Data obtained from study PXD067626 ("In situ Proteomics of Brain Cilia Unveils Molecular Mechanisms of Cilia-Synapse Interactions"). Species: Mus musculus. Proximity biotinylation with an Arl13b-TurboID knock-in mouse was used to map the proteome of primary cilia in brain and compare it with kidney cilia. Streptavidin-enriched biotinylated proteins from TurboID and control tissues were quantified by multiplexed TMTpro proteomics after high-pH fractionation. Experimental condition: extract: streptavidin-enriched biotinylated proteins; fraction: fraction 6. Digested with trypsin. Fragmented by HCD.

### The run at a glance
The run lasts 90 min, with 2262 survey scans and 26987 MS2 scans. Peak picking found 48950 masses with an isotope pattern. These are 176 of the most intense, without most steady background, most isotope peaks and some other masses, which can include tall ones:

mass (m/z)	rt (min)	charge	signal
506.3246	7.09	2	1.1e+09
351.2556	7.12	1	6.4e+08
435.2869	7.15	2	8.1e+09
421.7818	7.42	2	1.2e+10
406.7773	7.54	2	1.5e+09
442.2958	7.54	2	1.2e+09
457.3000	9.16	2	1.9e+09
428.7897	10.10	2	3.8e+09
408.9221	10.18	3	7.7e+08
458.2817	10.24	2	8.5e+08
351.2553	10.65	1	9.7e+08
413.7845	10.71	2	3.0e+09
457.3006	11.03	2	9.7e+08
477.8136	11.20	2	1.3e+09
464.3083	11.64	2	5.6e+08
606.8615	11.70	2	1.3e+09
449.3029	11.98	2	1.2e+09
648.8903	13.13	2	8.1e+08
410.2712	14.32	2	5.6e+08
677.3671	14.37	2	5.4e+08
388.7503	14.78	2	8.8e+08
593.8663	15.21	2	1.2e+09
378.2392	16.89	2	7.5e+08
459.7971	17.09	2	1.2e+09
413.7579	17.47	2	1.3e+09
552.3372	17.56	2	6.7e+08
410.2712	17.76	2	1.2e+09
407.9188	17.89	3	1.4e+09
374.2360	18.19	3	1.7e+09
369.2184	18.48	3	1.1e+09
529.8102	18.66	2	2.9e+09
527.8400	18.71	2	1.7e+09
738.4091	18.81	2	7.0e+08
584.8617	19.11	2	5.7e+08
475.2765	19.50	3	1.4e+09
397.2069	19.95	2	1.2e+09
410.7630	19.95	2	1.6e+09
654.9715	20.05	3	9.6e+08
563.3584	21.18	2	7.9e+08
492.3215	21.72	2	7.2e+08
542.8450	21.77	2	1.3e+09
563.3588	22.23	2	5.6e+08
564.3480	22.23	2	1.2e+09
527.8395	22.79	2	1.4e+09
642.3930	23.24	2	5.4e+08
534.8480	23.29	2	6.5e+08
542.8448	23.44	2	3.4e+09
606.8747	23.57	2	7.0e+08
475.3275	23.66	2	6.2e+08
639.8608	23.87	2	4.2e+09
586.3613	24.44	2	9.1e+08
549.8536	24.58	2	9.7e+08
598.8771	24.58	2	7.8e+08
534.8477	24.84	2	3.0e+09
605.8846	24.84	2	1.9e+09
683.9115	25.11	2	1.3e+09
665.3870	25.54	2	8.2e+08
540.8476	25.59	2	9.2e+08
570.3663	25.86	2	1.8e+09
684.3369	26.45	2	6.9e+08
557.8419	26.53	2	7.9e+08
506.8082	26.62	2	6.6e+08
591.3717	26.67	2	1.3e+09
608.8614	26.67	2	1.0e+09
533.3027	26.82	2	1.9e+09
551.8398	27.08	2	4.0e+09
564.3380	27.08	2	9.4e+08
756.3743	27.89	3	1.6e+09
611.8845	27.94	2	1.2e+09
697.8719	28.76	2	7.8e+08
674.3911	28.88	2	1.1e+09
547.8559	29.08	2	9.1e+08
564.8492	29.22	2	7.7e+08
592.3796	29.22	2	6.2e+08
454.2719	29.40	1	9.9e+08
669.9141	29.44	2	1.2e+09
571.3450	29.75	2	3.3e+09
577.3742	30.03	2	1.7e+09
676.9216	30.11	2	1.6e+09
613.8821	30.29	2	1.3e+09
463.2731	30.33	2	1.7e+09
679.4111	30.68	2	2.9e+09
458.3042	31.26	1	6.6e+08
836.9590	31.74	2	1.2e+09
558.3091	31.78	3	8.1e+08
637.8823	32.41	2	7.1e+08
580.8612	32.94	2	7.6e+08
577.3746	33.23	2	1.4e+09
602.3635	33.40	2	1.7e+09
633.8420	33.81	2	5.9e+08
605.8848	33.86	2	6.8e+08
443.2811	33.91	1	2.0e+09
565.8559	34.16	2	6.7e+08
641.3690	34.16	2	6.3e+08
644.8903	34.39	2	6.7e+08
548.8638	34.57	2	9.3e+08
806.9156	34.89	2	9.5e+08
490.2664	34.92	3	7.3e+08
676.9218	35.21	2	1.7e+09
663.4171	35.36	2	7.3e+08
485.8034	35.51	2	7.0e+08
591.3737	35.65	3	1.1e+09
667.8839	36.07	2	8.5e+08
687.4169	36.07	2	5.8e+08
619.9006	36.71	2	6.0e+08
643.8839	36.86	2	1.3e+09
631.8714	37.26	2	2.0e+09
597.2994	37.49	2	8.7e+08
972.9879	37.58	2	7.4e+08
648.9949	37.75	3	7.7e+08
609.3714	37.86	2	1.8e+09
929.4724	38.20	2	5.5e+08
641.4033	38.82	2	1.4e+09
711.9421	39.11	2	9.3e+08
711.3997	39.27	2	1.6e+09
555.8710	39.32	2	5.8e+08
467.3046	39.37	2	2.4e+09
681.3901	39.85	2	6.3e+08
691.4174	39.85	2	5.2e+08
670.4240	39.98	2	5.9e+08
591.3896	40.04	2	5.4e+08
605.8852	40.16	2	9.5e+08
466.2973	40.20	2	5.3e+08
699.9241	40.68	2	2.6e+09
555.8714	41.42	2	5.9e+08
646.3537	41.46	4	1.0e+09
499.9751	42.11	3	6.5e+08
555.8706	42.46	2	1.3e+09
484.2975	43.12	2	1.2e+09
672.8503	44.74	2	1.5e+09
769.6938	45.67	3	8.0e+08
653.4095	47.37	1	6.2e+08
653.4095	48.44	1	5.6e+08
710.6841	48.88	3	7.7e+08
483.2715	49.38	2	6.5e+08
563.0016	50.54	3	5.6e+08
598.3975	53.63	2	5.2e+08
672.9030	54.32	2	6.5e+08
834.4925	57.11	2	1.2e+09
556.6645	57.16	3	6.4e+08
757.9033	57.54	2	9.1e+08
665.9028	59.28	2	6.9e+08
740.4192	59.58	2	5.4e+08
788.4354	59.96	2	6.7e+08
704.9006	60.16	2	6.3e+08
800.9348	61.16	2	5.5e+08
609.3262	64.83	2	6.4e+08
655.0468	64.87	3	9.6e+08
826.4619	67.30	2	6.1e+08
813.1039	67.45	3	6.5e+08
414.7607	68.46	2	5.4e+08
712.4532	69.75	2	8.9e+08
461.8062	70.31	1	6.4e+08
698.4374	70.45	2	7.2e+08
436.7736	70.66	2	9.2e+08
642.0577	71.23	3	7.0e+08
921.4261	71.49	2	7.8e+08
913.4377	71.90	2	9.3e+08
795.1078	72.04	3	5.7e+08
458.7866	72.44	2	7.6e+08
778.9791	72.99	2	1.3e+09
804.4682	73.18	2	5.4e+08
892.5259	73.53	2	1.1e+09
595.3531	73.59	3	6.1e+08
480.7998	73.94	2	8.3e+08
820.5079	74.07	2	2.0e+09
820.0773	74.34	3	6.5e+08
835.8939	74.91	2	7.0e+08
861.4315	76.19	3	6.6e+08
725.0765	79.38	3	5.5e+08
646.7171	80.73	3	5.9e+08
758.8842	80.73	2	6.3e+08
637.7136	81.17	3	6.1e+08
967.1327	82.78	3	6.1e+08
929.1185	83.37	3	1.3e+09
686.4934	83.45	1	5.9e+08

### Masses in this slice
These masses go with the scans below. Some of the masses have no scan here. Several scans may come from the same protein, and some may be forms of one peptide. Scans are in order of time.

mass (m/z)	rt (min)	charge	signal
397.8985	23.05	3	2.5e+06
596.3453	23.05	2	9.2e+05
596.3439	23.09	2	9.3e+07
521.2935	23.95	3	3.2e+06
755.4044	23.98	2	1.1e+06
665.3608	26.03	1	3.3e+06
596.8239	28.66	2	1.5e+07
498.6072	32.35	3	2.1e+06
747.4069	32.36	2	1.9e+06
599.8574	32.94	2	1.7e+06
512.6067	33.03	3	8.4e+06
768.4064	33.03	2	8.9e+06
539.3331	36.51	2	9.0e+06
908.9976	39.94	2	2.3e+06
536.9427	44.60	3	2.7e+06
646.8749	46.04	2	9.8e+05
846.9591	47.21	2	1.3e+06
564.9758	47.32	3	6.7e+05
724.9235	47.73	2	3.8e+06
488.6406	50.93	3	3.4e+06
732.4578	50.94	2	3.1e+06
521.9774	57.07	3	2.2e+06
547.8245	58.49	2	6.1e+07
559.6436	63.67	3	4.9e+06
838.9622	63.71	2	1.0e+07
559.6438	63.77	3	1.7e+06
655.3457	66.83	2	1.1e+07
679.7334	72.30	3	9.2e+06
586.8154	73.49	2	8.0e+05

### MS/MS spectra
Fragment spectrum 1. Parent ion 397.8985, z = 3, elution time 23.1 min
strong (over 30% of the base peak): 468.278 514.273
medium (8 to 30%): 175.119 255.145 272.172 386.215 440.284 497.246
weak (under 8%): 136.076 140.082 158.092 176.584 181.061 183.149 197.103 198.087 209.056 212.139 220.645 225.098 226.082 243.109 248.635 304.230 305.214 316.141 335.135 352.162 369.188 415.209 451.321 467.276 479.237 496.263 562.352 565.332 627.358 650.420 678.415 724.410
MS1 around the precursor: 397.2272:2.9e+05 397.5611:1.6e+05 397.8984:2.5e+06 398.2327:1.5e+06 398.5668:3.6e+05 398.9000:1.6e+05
Rank 1: [+304.2071]-YPIQNPR (confidence 99%)
Source protein: Brevican core protein (Bcan, Q61361)
Fragment ions:
m/z 136.076: immonium Y
m/z 158.092: y1-NH3
m/z 175.119: y1
m/z 243.109: internal-QN
m/z 255.145: y2-NH3
m/z 272.172: y2
m/z 305.214: intact tag
m/z 369.188: y3-NH3
m/z 386.215: y3
m/z 440.284: a1
m/z 468.278: b1
m/z 496.263: y4-H2O
m/z 497.246: y4-NH3
m/z 514.273: y4
m/z 565.332: b2
m/z 627.358: y5
m/z 650.420: a3
m/z 678.415: b3
m/z 724.410: y6

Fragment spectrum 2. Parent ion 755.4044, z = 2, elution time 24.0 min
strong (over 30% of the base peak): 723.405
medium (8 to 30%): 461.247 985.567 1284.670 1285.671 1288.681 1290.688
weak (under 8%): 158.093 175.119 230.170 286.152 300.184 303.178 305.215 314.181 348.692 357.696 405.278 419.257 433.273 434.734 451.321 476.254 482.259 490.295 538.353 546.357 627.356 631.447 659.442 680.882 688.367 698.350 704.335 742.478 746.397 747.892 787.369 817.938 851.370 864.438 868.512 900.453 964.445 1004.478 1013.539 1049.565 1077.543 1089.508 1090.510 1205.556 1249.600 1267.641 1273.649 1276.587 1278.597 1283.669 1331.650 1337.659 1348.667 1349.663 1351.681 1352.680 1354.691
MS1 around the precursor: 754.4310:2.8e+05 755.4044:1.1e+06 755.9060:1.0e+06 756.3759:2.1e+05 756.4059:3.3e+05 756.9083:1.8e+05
Rank 1: [+304.2071]-QLLM[+15.9949]QDGTQR (confidence 99%)
Source protein: Mitochondrial glutamate carrier 2 (Slc25a18, Q9DB41)
Fragment ions:
m/z 158.093: y1-NH3
m/z 175.119: y1
m/z 286.152: y2-NH3
m/z 303.178: y2
m/z 305.215: intact tag
m/z 405.278: a1
m/z 433.273: b1
m/z 461.247: y4
m/z 546.357: b2
m/z 631.447: a3
m/z 659.442: b3
m/z 704.335: y6
m/z 723.405: p-CH4SO++
m/z 742.478: b4-CH4SO
m/z 746.397: p-H2O++
m/z 787.369: y7-CH4SO
m/z 851.370: y7
m/z 900.453: y8-CH4SO
m/z 964.445: y8
m/z 985.567: b6-CH4SO
m/z 1013.539: y9-CH4SO
m/z 1049.565: b6
m/z 1077.543: y9

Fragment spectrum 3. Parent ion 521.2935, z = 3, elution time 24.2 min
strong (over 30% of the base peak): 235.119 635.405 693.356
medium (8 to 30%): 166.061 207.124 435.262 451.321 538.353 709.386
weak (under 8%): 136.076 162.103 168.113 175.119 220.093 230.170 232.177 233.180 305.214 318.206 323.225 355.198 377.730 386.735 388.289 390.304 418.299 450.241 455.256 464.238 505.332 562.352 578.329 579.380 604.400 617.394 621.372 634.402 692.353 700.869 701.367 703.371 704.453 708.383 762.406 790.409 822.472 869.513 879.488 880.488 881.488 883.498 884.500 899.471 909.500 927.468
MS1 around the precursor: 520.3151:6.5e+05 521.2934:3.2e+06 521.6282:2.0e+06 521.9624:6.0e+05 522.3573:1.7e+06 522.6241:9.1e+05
Rank 1: [+304.2071]-LC[+57.0215]DPHPSK[+304.2071] (confidence 99%)
Source protein: Ubiquitin-protein ligase E3A (Ube3a, O08759)
Fragment ions:
m/z 207.124: internal-PH-CO
m/z 235.119: internal-PH
m/z 305.214: intact tag
m/z 318.206: y3++
m/z 377.730: y4-H2O++
m/z 386.735: y4++
m/z 390.304: a1
m/z 418.299: b1
m/z 435.262: y5++
m/z 451.321: y1
m/z 464.238: b5++
m/z 538.353: y2
m/z 578.329: b2
m/z 617.394: y3-H2O
m/z 635.405: y3
m/z 693.356: b3
m/z 790.409: b4
m/z 869.513: y5
m/z 899.471: a5
m/z 927.468: b5

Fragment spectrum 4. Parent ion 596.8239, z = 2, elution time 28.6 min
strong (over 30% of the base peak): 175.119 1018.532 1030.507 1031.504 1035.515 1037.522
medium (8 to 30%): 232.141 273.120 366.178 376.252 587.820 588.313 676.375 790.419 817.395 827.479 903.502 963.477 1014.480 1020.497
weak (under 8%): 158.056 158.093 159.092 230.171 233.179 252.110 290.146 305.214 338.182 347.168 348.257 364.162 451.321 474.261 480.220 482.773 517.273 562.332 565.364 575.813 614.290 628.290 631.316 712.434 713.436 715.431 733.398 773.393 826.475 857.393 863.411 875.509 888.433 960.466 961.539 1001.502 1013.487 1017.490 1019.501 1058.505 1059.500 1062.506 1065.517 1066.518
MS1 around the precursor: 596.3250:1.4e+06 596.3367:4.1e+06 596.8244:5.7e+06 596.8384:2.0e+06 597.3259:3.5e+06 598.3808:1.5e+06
Rank 1: [+304.2071]-AWNGGLDR (confidence 99%)
Source protein: Brevican core protein (Bcan, Q61361)
Fragment ions:
m/z 158.093: y1-NH3
m/z 159.092: immonium W
m/z 175.119: y1
m/z 273.120: y2-NH3
m/z 290.146: y2
m/z 305.214: intact tag
m/z 348.257: a1
m/z 376.252: b1
m/z 517.273: y5
m/z 562.332: b2
m/z 587.820: p-H2O++
m/z 588.313: p-NH3++
m/z 614.290: y6-NH3
m/z 631.316: y6
m/z 676.375: b3
m/z 733.398: b4
m/z 773.393: b5-NH3
m/z 790.419: b5
m/z 817.395: y7
m/z 875.509: a6
m/z 903.502: b6
m/z 1001.502: b7-NH3
m/z 1018.532: b7

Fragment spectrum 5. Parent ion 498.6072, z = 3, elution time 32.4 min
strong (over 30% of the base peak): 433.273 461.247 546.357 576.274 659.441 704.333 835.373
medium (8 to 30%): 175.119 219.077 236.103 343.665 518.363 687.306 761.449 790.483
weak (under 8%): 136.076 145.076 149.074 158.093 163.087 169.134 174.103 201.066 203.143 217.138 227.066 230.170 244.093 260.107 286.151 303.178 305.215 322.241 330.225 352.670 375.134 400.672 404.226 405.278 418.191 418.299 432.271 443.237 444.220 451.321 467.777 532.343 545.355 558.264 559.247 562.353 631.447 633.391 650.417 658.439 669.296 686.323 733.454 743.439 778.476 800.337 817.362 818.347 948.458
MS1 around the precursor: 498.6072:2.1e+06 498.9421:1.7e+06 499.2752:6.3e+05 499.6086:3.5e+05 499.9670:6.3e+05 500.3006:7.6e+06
Against scan 2, this peptide measures about 15.99 Da lighter. Shared peaks include scan 2's b1, b2, b3, y1, y2, y4 and y6. Moved by the same mass: that scan's y7 to 835.373, y8 to 948.458.
Rank 1: [+304.2071]-QLLMQDGTQR (confidence 99%)
Source protein: Mitochondrial glutamate carrier 2 (Slc25a18, Q9DB41)
Fragment ions:
m/z 158.093: y1-NH3
m/z 175.119: y1
m/z 244.093: internal-QD
m/z 260.107: internal-MQ
m/z 286.151: y2-NH3
m/z 303.178: y2
m/z 305.215: intact tag
m/z 343.665: y6-H2O++
m/z 352.670: y6++
m/z 375.134: internal-MQD
m/z 404.226: y3
m/z 405.278: a1
m/z 418.191: y7++
m/z 433.273: b1
m/z 443.237: y4-H2O
m/z 444.220: y4-NH3
m/z 461.247: y4
m/z 518.363: a2
m/z 546.357: b2
m/z 558.264: y5-H2O
m/z 559.247: y5-NH3
m/z 576.274: y5
m/z 631.447: a3
m/z 659.441: b3
m/z 686.323: y6-H2O
m/z 687.306: y6-NH3
m/z 704.333: y6
m/z 790.483: b4
m/z 817.362: y7-H2O
m/z 818.347: y7-NH3
m/z 835.373: y7
m/z 948.458: y8

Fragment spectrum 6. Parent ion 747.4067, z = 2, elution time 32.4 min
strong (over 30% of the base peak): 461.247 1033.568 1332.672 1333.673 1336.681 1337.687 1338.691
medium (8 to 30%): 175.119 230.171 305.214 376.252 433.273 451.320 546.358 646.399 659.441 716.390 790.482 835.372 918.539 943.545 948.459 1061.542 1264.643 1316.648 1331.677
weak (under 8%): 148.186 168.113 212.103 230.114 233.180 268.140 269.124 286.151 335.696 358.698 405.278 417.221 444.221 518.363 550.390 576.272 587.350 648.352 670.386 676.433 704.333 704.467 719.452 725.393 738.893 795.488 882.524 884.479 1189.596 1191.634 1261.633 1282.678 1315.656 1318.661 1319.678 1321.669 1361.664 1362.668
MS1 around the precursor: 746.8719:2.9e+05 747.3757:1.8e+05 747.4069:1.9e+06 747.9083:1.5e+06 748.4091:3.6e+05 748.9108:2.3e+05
The same neutral mass as scan 5, in a different charge state and at about the same time. Shared peaks include scan 5's b3, b4, y1, y4, y5, y6, y7 and y8.
Rank 1: [+304.2071]-QLLMQDGTQR (confidence 99%)
Source protein: Mitochondrial glutamate carrier 2 (Slc25a18, Q9DB41)
Fragment ions:
m/z 175.119: y1
m/z 286.151: y2-NH3
m/z 305.214: intact tag
m/z 405.278: a1
m/z 433.273: b1
m/z 444.221: y4-NH3
m/z 461.247: y4
m/z 518.363: a2
m/z 546.358: b2
m/z 576.272: y5
m/z 659.441: b3
m/z 704.333: y6
m/z 738.893: p-NH3++
m/z 790.482: b4
m/z 835.372: y7
m/z 918.539: b5
m/z 948.459: y8
m/z 1033.568: b6
m/z 1061.542: y9
m/z 1191.634: b8

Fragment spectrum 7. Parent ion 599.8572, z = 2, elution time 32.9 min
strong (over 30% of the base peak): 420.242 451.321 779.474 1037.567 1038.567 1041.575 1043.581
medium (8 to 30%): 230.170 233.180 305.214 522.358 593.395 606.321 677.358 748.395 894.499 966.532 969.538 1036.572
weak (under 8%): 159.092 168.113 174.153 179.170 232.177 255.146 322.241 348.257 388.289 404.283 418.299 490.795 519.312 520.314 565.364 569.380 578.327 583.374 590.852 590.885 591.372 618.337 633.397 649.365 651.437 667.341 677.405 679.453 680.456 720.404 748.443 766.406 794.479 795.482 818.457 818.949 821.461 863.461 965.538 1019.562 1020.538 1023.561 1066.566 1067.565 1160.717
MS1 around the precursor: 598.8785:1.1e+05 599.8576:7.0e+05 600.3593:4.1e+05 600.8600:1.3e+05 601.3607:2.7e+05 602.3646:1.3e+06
Rank 1: no peptide assigned

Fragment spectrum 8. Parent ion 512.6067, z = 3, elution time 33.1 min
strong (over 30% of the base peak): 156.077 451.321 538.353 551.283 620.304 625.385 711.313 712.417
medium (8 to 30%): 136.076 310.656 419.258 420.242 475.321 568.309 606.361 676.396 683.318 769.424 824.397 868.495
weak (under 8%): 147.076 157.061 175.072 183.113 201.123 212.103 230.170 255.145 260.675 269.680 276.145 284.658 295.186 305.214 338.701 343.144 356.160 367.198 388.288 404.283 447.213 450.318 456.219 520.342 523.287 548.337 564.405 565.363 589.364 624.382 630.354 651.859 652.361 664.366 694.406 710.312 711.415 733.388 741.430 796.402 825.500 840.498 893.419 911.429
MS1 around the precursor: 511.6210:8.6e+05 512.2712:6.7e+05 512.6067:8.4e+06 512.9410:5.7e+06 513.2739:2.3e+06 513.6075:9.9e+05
Rank 1: [+304.2071]-DMC[+57.0215]LSSSK[+304.2071] (confidence 99%)
Source protein: Synaptic vesicle glycoprotein 2B (Sv2b, Q8BG39)
Fragment ions:
m/z 147.076: internal-SS-CO
m/z 157.061: internal-SS-H2O
m/z 175.072: internal-SS
m/z 183.113: internal-LS-H2O
m/z 201.123: internal-LS
m/z 260.675: y2-H2O++
m/z 269.680: y2++
m/z 305.214: intact tag
m/z 420.242: b1
m/z 451.321: y1
m/z 520.342: y2-H2O
m/z 523.287: a2
m/z 538.353: y2
m/z 551.283: b2
m/z 625.385: y3
m/z 683.318: a3
m/z 694.406: y4-H2O
m/z 711.313: b3
m/z 712.417: y4
m/z 796.402: a4
m/z 824.397: b4
m/z 825.500: y5
m/z 893.419: b5-H2O
m/z 911.429: b5

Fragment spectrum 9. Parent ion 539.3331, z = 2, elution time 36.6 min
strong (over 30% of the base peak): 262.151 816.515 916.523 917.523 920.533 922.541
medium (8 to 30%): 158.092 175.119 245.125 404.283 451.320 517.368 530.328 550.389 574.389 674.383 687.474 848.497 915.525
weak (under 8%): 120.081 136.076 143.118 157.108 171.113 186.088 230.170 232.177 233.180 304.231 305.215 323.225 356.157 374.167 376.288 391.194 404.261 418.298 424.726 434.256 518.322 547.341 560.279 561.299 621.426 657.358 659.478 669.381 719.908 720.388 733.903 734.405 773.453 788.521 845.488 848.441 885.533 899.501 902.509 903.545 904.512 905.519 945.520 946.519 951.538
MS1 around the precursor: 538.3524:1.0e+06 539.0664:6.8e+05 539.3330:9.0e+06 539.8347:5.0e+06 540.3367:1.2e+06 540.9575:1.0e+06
Rank 1: [+304.2071]-VLGIESR (confidence 99%)
Source protein: Armadillo repeat-containing X-linked protein 3 (Armcx3, Q8BHS6)
Fragment ions:
m/z 143.118: internal-LG-CO
m/z 157.108: y1-H2O
m/z 158.092: y1-NH3
m/z 171.113: internal-LG
m/z 175.119: y1
m/z 245.125: y2-NH3
m/z 262.151: y2
m/z 305.215: intact tag
m/z 374.167: y3-NH3
m/z 376.288: a1
m/z 391.194: y3
m/z 404.283: b1
m/z 517.368: b2
m/z 530.328: p-H2O++
m/z 561.299: y5
m/z 574.389: b3
m/z 657.358: y6-NH3
m/z 659.478: a4
m/z 674.383: y6
m/z 687.474: b4
m/z 788.521: a5
m/z 816.515: b5
m/z 885.533: b6-H2O
m/z 903.545: b6

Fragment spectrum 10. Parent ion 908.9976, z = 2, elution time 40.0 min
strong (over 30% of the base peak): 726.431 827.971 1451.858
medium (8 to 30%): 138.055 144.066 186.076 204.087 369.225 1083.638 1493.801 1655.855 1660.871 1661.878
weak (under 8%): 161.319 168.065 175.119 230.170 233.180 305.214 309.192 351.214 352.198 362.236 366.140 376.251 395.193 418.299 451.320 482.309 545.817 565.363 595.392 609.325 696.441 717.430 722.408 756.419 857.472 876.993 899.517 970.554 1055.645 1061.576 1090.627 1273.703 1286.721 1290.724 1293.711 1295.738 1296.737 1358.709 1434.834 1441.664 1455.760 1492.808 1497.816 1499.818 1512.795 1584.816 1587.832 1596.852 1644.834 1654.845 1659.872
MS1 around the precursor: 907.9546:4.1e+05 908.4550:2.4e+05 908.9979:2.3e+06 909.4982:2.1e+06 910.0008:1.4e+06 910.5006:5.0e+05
Rank 1: [+304.2071]-GPPAET[+365.1322]LLPPR (confidence 90%)
Source protein: Brevican core protein (Bcan, Q61361)
Fragment ions:
m/z 138.055: HexNAc fragment oxonium
m/z 144.066: HexNAc fragment oxonium
m/z 168.065: HexNAc-2H2O oxonium
m/z 175.119: y1
m/z 186.076: HexNAc-H2O oxonium
m/z 204.087: HexNAc oxonium
m/z 305.214: intact tag
m/z 351.214: y3-H2O
m/z 352.198: y3-NH3
m/z 362.236: b1
m/z 366.140: HexHexNAc oxonium
m/z 369.225: y3
m/z 395.193: internal-PPAE
m/z 482.309: y4
m/z 545.817: y10++
m/z 595.392: y5
m/z 609.325: internal-PPAETL
m/z 696.441: y6
m/z 726.431: Y0++
m/z 756.419: b5
m/z 827.971: Y1++
m/z 857.472: b6
m/z 970.554: b7
m/z 1055.645: a8
m/z 1083.638: b8
m/z 1090.627: y10
m/z 1451.858: Y0

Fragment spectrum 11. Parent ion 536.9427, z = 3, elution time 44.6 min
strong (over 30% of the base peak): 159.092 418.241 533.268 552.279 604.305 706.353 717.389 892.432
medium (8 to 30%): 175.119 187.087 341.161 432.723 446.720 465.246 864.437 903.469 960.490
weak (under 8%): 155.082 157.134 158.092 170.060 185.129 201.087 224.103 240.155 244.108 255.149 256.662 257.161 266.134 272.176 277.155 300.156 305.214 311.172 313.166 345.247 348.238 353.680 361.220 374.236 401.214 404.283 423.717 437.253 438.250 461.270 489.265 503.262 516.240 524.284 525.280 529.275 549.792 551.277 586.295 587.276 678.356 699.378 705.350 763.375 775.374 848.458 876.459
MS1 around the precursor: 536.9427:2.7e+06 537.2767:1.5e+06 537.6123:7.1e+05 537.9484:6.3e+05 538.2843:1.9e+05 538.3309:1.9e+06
Rank 1: [+304.2071]-C[+57.0215]SPGWLADGSVR (confidence 99%)
Source protein: Brevican core protein (Bcan, Q61361)
Fragment ions:
m/z 155.082: internal-PG
m/z 157.134: internal-LA-CO
m/z 158.092: y1-NH3
m/z 159.092: immonium W
m/z 175.119: y1
m/z 185.129: internal-LA
m/z 244.108: internal-GW
m/z 257.161: y2-NH3
m/z 300.156: internal-LAD
m/z 305.214: intact tag
m/z 341.161: internal-PGW
m/z 361.220: y3
m/z 401.214: y4-NH3
m/z 418.241: y4
m/z 437.253: a1
m/z 465.246: b1
m/z 516.240: y5-NH3
m/z 524.284: a2
m/z 525.280: internal-PGWLA
m/z 529.275: y10++
m/z 533.268: y5
m/z 552.279: b2
m/z 586.295: y6-H2O
m/z 587.276: y6-NH3
m/z 604.305: y6
m/z 678.356: a4
m/z 699.378: y7-H2O
m/z 706.353: b4
m/z 717.389: y7
m/z 864.437: a5
m/z 892.432: b5
m/z 903.469: y8
m/z 960.490: y9

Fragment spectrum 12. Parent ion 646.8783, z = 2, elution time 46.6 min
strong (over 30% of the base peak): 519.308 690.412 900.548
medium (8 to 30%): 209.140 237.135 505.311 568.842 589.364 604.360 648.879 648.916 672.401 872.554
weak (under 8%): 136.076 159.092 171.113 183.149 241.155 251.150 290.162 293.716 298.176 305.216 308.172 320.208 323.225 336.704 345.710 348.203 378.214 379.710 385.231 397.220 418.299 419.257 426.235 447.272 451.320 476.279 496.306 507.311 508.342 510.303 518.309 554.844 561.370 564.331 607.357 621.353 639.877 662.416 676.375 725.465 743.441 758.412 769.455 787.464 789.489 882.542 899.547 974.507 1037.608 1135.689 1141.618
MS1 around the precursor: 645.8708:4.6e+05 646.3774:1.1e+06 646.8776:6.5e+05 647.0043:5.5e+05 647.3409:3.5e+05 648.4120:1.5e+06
Rank 1: unidentified

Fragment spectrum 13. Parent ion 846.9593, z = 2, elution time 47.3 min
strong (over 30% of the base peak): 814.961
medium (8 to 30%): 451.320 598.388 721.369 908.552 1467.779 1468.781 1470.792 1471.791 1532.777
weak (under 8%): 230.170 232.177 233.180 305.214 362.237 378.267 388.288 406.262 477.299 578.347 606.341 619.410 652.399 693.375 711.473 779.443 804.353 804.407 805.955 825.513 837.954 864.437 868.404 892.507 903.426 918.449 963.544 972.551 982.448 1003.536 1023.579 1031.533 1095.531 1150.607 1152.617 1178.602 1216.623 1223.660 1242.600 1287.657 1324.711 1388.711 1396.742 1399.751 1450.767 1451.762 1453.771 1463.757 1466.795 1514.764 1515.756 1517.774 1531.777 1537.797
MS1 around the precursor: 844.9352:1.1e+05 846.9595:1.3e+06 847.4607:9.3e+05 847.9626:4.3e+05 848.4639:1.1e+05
Rank 1: [+304.2071]-TAEDM[+15.9949]NLFK[+304.2071] (confidence 99%)
Source protein: Acyl-CoA 6-desaturase (Fads2, Q9Z0R9)
Fragment ions:
m/z 305.214: intact tag
m/z 378.267: a1
m/z 406.262: b1
m/z 451.320: y1
m/z 477.299: b2
m/z 578.347: a3
m/z 598.388: y2
m/z 606.341: b3
m/z 693.375: a4
m/z 711.473: y3
m/z 721.369: b4
m/z 804.407: b5-CH4SO
m/z 814.961: p-CH4SO++
m/z 825.513: y4
m/z 837.954: p-H2O++
m/z 868.404: b5
m/z 908.552: y5-CH4SO
m/z 918.449: b6-CH4SO
m/z 972.551: y5
m/z 982.448: b6
m/z 1023.579: y6-CH4SO
m/z 1031.533: b7-CH4SO
m/z 1095.531: b7
m/z 1152.617: y7-CH4SO
m/z 1178.602: b8-CH4SO
m/z 1216.623: y7
m/z 1223.660: y8-CH4SO
m/z 1242.600: b8
m/z 1287.657: y8

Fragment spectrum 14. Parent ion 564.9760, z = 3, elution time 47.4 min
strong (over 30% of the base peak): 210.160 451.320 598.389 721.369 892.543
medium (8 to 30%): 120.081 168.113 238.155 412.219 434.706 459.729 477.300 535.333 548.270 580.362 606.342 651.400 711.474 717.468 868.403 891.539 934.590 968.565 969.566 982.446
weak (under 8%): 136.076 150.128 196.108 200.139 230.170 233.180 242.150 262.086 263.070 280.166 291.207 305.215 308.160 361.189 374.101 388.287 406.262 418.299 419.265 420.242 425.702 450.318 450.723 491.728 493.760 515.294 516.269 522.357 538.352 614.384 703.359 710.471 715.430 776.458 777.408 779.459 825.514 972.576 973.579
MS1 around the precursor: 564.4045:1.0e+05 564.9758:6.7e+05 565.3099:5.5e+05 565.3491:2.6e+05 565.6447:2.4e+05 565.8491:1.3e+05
The same neutral mass as scan 13, in a different charge state and at about the same time. The peaks in common include scan 13's b3, b4, b5, b6, y1, y2, y3 and y4.
Rank 1: [+304.2071]-TAEDM[+15.9949]NLFK[+304.2071] (confidence 99%)
Source protein: Acyl-CoA 6-desaturase (Fads2, Q9Z0R9)
Fragment ions:
m/z 120.081: immonium F
m/z 305.215: intact tag
m/z 406.262: b1
m/z 451.320: y1
m/z 477.300: b2
m/z 598.389: y2
m/z 606.342: b3
m/z 703.359: b4-H2O
m/z 711.474: y3
m/z 721.369: b4
m/z 825.514: y4
m/z 868.403: b5
m/z 982.446: b6

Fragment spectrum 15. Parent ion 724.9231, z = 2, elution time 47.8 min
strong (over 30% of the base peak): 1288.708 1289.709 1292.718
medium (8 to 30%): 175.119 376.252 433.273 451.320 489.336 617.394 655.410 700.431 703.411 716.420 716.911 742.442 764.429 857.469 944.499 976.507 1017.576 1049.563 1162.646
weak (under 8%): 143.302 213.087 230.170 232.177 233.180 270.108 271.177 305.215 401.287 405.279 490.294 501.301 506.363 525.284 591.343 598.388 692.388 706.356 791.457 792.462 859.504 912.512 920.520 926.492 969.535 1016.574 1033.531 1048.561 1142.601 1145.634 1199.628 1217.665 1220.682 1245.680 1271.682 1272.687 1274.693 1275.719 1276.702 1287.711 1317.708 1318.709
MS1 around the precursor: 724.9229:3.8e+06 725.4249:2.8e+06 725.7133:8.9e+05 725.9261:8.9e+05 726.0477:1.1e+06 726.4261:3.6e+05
Rank 1: [+304.2071]-QGTTVQELLR (confidence 90%)
Source protein: Serine/threonine-protein kinase ULK3 (Ulk3, Q3U3Q1)
Fragment ions:
m/z 175.119: y1
m/z 271.177: y2-NH3
m/z 305.215: intact tag
m/z 401.287: y3
m/z 405.279: a1
m/z 433.273: b1
m/z 490.294: b2
m/z 591.343: b3
m/z 692.388: b4
m/z 791.457: b5
m/z 1016.574: y9
m/z 1048.561: b7

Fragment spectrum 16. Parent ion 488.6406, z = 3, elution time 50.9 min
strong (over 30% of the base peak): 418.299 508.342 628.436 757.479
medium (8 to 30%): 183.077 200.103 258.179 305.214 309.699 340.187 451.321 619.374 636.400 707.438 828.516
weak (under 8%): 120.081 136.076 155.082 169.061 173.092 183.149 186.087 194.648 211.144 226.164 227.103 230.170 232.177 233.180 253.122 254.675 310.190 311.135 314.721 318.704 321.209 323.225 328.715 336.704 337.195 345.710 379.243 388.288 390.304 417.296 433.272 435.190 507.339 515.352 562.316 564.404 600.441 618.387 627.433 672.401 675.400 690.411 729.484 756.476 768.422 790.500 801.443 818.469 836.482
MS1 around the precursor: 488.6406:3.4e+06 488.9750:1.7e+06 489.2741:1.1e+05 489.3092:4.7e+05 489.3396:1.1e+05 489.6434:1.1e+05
Rank 1: [+304.2071]-LPLEAQGK[+304.2071] (confidence 99%)
Source protein: Ubiquitin-protein ligase E3A (Ube3a, O08759)
Fragment ions:
m/z 183.149: internal-PL-CO
m/z 186.087: internal-QG
m/z 200.103: internal-AQ
m/z 211.144: internal-PL
m/z 226.164: y1++
m/z 254.675: y2++
m/z 305.214: intact tag
m/z 310.190: y3-NH3++
m/z 318.704: y3++
m/z 340.187: internal-PLE
m/z 345.710: y4-NH3++
m/z 390.304: a1
m/z 418.299: b1
m/z 451.321: y1
m/z 508.342: y2
m/z 515.352: b2
m/z 600.441: a3
m/z 618.387: y3-H2O
m/z 619.374: y3-NH3
m/z 628.436: b3
m/z 636.400: y3
m/z 690.411: y4-NH3
m/z 707.438: y4
m/z 729.484: a4
m/z 757.479: b4
m/z 818.469: y5-H2O
m/z 828.516: b5
m/z 836.482: y5

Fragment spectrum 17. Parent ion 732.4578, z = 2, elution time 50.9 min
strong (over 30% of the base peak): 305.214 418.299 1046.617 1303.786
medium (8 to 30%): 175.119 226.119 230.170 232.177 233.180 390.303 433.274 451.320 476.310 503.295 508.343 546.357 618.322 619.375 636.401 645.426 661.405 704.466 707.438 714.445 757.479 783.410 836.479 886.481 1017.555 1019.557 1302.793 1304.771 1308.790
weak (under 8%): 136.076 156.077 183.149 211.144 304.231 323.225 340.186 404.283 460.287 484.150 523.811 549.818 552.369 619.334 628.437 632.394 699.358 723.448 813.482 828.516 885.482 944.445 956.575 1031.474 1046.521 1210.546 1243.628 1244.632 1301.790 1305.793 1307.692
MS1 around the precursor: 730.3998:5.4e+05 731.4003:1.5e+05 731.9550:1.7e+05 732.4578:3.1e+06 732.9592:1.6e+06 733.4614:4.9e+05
Same neutral mass as scan 16, in a different charge state and at about the same time. Recurring here: scan 16's b3, b4, b5, y1, y2, y3, y4 and y5.
Rank 1: [+304.2071]-LPLEAQGK[+304.2071] (confidence 99%)
Source protein: Ubiquitin-protein ligase E3A (Ube3a, O08759)
Fragment ions:
m/z 183.149: internal-PL-CO
m/z 211.144: internal-PL
m/z 305.214: intact tag
m/z 340.186: internal-PLE
m/z 390.303: a1
m/z 418.299: b1
m/z 451.320: y1
m/z 508.343: y2
m/z 523.811: y7++
m/z 619.375: y3-NH3
m/z 628.437: b3
m/z 636.401: y3
m/z 707.438: y4
m/z 723.448: p-H2O++
m/z 757.479: b4
m/z 828.516: b5
m/z 836.479: y5
m/z 956.575: b6
m/z 1046.617: y7

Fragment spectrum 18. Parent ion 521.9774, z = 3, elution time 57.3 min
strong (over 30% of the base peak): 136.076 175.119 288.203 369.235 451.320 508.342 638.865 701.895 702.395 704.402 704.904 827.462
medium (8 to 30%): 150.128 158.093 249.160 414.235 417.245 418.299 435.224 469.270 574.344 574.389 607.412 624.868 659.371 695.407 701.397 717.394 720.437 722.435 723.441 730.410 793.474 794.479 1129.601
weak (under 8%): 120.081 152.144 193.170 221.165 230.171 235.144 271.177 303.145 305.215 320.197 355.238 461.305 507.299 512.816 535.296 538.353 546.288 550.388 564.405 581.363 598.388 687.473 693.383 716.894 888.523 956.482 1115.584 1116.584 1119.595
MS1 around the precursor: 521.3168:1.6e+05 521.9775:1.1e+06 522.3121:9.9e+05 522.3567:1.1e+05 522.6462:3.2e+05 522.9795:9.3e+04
Rank 1: [+304.2071]-LYRPALEELR (confidence 99%)
Source protein: 26S proteasome non-ATPase regulatory subunit 2 (Psmd2, Q8VDM4)
Fragment ions:
m/z 136.076: immonium Y
m/z 158.093: y1-NH3
m/z 175.119: y1
m/z 271.177: y2-NH3
m/z 288.203: y2
m/z 305.215: intact tag
m/z 369.235: b3++
m/z 414.235: y7++
m/z 417.245: y3
m/z 418.299: b1
m/z 546.288: y4
m/z 574.344: b7++
m/z 581.363: b2
m/z 638.865: b8++
m/z 659.371: y5
m/z 695.407: b9++
m/z 720.437: b3-NH3
m/z 730.410: y6
m/z 827.462: y7
m/z 888.523: b5-NH3
m/z 1129.601: y9-NH3

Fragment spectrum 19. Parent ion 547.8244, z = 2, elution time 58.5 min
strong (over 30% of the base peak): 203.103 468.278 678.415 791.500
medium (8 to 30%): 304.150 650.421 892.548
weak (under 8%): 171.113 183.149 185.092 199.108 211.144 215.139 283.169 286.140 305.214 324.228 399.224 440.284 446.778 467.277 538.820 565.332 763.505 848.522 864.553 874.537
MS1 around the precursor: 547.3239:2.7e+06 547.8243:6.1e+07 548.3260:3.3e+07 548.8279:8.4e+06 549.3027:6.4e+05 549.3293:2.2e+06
Rank 1: [+304.2071]-YPIITPS (confidence 98%)
Source protein: Brevican core protein (Bcan, Q61361)
Fragment ions:
m/z 171.113: internal-TP-CO
m/z 183.149: internal-PI-CO
m/z 185.092: y2-H2O
m/z 199.108: internal-TP
m/z 203.103: y2
m/z 211.144: internal-PI
m/z 215.139: internal-IT
m/z 286.140: y3-H2O
m/z 304.150: y3
m/z 305.214: intact tag
m/z 324.228: internal-PII
m/z 399.224: y4-H2O
m/z 440.284: a1
m/z 468.278: b1
m/z 538.820: p-H2O++
m/z 565.332: b2
m/z 650.421: a3
m/z 678.415: b3
m/z 763.505: a4
m/z 791.500: b4
m/z 864.553: a5
m/z 874.537: b5-H2O
m/z 892.548: b5

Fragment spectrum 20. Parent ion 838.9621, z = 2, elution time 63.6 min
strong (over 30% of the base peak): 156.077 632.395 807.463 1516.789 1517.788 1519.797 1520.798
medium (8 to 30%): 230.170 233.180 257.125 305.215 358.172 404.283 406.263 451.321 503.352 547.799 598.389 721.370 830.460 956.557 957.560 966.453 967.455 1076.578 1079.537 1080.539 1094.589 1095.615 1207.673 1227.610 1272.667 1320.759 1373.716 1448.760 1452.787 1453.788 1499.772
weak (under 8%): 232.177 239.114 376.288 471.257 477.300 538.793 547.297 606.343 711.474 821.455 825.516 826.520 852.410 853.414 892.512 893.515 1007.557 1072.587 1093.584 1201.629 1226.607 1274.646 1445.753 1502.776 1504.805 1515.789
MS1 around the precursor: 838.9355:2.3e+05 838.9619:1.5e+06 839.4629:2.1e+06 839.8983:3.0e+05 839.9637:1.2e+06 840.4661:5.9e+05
Against scan 13, the neutral mass is about 15.99 Da lighter. Shared peaks include scan 13's b1, b2, b3, b4, y1, y2, y3 and y4. Moved by the same mass: that scan's b5 to 852.410, b6 to 966.453, b7 to 1079.537, b8 to 1226.607, y5 to 956.557.
Rank 1: [+304.2071]-TAEDMNLFK[+304.2071] (confidence 99%)
Source protein: Acyl-CoA 6-desaturase (Fads2, Q9Z0R9)
Fragment ions:
m/z 305.215: intact tag
m/z 406.263: b1
m/z 451.321: y1
m/z 477.300: b2
m/z 598.389: y2
m/z 606.343: b3
m/z 711.474: y3
m/z 721.370: b4
m/z 825.516: y4
m/z 826.520: y4 13C
m/z 852.410: b5
m/z 853.414: b5 13C
m/z 956.557: y5
m/z 966.453: b6
m/z 1079.537: b7
m/z 1226.607: b8

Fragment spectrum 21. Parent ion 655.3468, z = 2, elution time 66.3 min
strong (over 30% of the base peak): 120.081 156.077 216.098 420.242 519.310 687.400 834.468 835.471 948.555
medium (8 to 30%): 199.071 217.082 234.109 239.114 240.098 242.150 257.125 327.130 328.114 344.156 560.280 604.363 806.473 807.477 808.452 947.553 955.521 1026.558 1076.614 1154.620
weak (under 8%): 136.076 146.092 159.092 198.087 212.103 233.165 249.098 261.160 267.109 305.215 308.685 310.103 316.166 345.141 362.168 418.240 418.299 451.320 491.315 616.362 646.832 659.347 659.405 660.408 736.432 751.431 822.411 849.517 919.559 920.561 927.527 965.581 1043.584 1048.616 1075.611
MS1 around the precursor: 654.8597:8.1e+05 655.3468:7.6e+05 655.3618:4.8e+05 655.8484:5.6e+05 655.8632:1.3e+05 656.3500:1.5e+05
Rank 1: [+304.2071]-LADFGFAQH (confidence 85%); or other (confidence 15%)
Source protein: Serine/threonine-protein kinase ULK3 (Ulk3, Q3U3Q1)
Fragment ions:
m/z 120.081: immonium F
m/z 156.077: y1
m/z 267.109: y2-NH3
m/z 305.215: intact tag
m/z 418.299: b1
m/z 604.363: b3
m/z 646.832: p-NH3++
m/z 751.431: b4
m/z 808.452: b5
m/z 927.527: a6
m/z 955.521: b6
m/z 1026.558: b7
m/z 1154.620: b8

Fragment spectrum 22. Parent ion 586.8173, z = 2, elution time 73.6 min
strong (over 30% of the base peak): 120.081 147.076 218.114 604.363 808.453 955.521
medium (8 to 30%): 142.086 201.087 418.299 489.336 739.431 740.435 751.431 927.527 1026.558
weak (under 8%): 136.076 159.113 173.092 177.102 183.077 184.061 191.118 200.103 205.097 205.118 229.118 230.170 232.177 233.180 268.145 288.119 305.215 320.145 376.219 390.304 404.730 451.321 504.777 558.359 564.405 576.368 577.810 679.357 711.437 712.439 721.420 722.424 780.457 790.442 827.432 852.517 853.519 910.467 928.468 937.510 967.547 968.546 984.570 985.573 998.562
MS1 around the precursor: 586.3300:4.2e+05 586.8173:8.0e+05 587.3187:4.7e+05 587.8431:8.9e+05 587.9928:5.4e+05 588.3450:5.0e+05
Compared with scan 21, the neutral mass is about 137.06 Da lighter. Recurring here: scan 21's b1, b3, b4, b5, b6 and b7.
Rank 1: [+304.2071]-LADFGFAQ (confidence 99%)
Source protein: Serine/threonine-protein kinase ULK3 (Ulk3, Q3U3Q1)
Fragment ions:
m/z 120.081: immonium F
m/z 147.076: y1
m/z 177.102: internal-FG-CO
m/z 200.103: y2-H2O
m/z 201.087: y2-NH3
m/z 205.097: internal-FG
m/z 218.114: y2
m/z 305.215: intact tag
m/z 390.304: a1
m/z 418.299: b1
m/z 489.336: b2
m/z 576.368: a3
m/z 577.810: p-H2O++
m/z 604.363: b3
m/z 751.431: b4
m/z 780.457: a5
m/z 790.442: b5-H2O
m/z 808.453: b5
m/z 927.527: a6
m/z 937.510: b6-H2O
m/z 955.521: b6
m/z 998.562: a7
m/z 1026.558: b7

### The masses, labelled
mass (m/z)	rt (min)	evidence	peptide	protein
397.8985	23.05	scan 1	[+304.2071]-YPIQNPR	Bcan
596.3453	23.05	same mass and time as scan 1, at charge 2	[+304.2071]-YPIQNPR	Bcan
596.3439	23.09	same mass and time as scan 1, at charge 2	[+304.2071]-YPIQNPR	Bcan
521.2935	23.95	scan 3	[+304.2071]-LC[+57.0215]DPHPSK[+304.2071]	Ube3a
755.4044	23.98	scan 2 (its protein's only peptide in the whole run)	[+304.2071]-QLLM[+15.9949]QDGTQR	Slc25a18 (rests on one peptide)
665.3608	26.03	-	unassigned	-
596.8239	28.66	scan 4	[+304.2071]-AWNGGLDR	Bcan
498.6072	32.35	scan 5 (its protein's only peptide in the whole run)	[+304.2071]-QLLMQDGTQR	Slc25a18 (rests on one peptide)
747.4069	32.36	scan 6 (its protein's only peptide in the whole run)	[+304.2071]-QLLMQDGTQR	Slc25a18 (rests on one peptide)
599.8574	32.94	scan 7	unassigned	-
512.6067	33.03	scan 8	[+304.2071]-DMC[+57.0215]LSSSK[+304.2071]	Sv2b
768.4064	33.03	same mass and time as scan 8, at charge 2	[+304.2071]-DMC[+57.0215]LSSSK[+304.2071]	Sv2b
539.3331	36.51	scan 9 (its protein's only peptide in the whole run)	[+304.2071]-VLGIESR	Armcx3 (rests on one peptide)
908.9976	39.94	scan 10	[+304.2071]-GPPAET[+365.1322]LLPPR	Bcan
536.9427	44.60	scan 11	[+304.2071]-C[+57.0215]SPGWLADGSVR	Bcan
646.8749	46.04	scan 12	unassigned	-
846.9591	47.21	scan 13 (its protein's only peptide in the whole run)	[+304.2071]-TAEDM[+15.9949]NLFK[+304.2071]	Fads2 (rests on one peptide)
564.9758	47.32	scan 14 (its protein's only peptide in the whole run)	[+304.2071]-TAEDM[+15.9949]NLFK[+304.2071]	Fads2 (rests on one peptide)
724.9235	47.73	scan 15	[+304.2071]-QGTTVQELLR	Ulk3
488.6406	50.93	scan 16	[+304.2071]-LPLEAQGK[+304.2071]	Ube3a
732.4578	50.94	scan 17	[+304.2071]-LPLEAQGK[+304.2071]	Ube3a
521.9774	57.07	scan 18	[+304.2071]-LYRPALEELR	Psmd2
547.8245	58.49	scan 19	[+304.2071]-YPIITPS	Bcan
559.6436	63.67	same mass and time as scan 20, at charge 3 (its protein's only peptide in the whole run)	[+304.2071]-TAEDMNLFK[+304.2071]	Fads2 (rests on one peptide)
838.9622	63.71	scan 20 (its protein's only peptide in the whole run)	[+304.2071]-TAEDMNLFK[+304.2071]	Fads2 (rests on one peptide)
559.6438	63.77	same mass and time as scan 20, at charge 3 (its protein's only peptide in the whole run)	[+304.2071]-TAEDMNLFK[+304.2071]	Fads2 (rests on one peptide)
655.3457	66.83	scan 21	[+304.2071]-LADFGFAQH	Ulk3
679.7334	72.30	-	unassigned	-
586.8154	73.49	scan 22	[+304.2071]-LADFGFAQ	Ulk3

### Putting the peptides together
- Scans 1, 4, 10, 11 and 19: 5 peptides of Brevican core protein (Bcan, Q61361). These scans cover residues 214-220, 292-318 and 516-526 of its 883 residues.
- Scans 3, 16 and 17: 2 peptides of Ubiquitin-protein ligase E3A (Ube3a, O08759). These scans cover residues 80-87 and 311-318 of its 870 residues.
- Scans 15, 21 and 22: 3 peptides of Serine/threonine-protein kinase ULK3 (Ulk3, Q3U3Q1). These scans cover residues 155-163 and 358-367 of its 472 residues.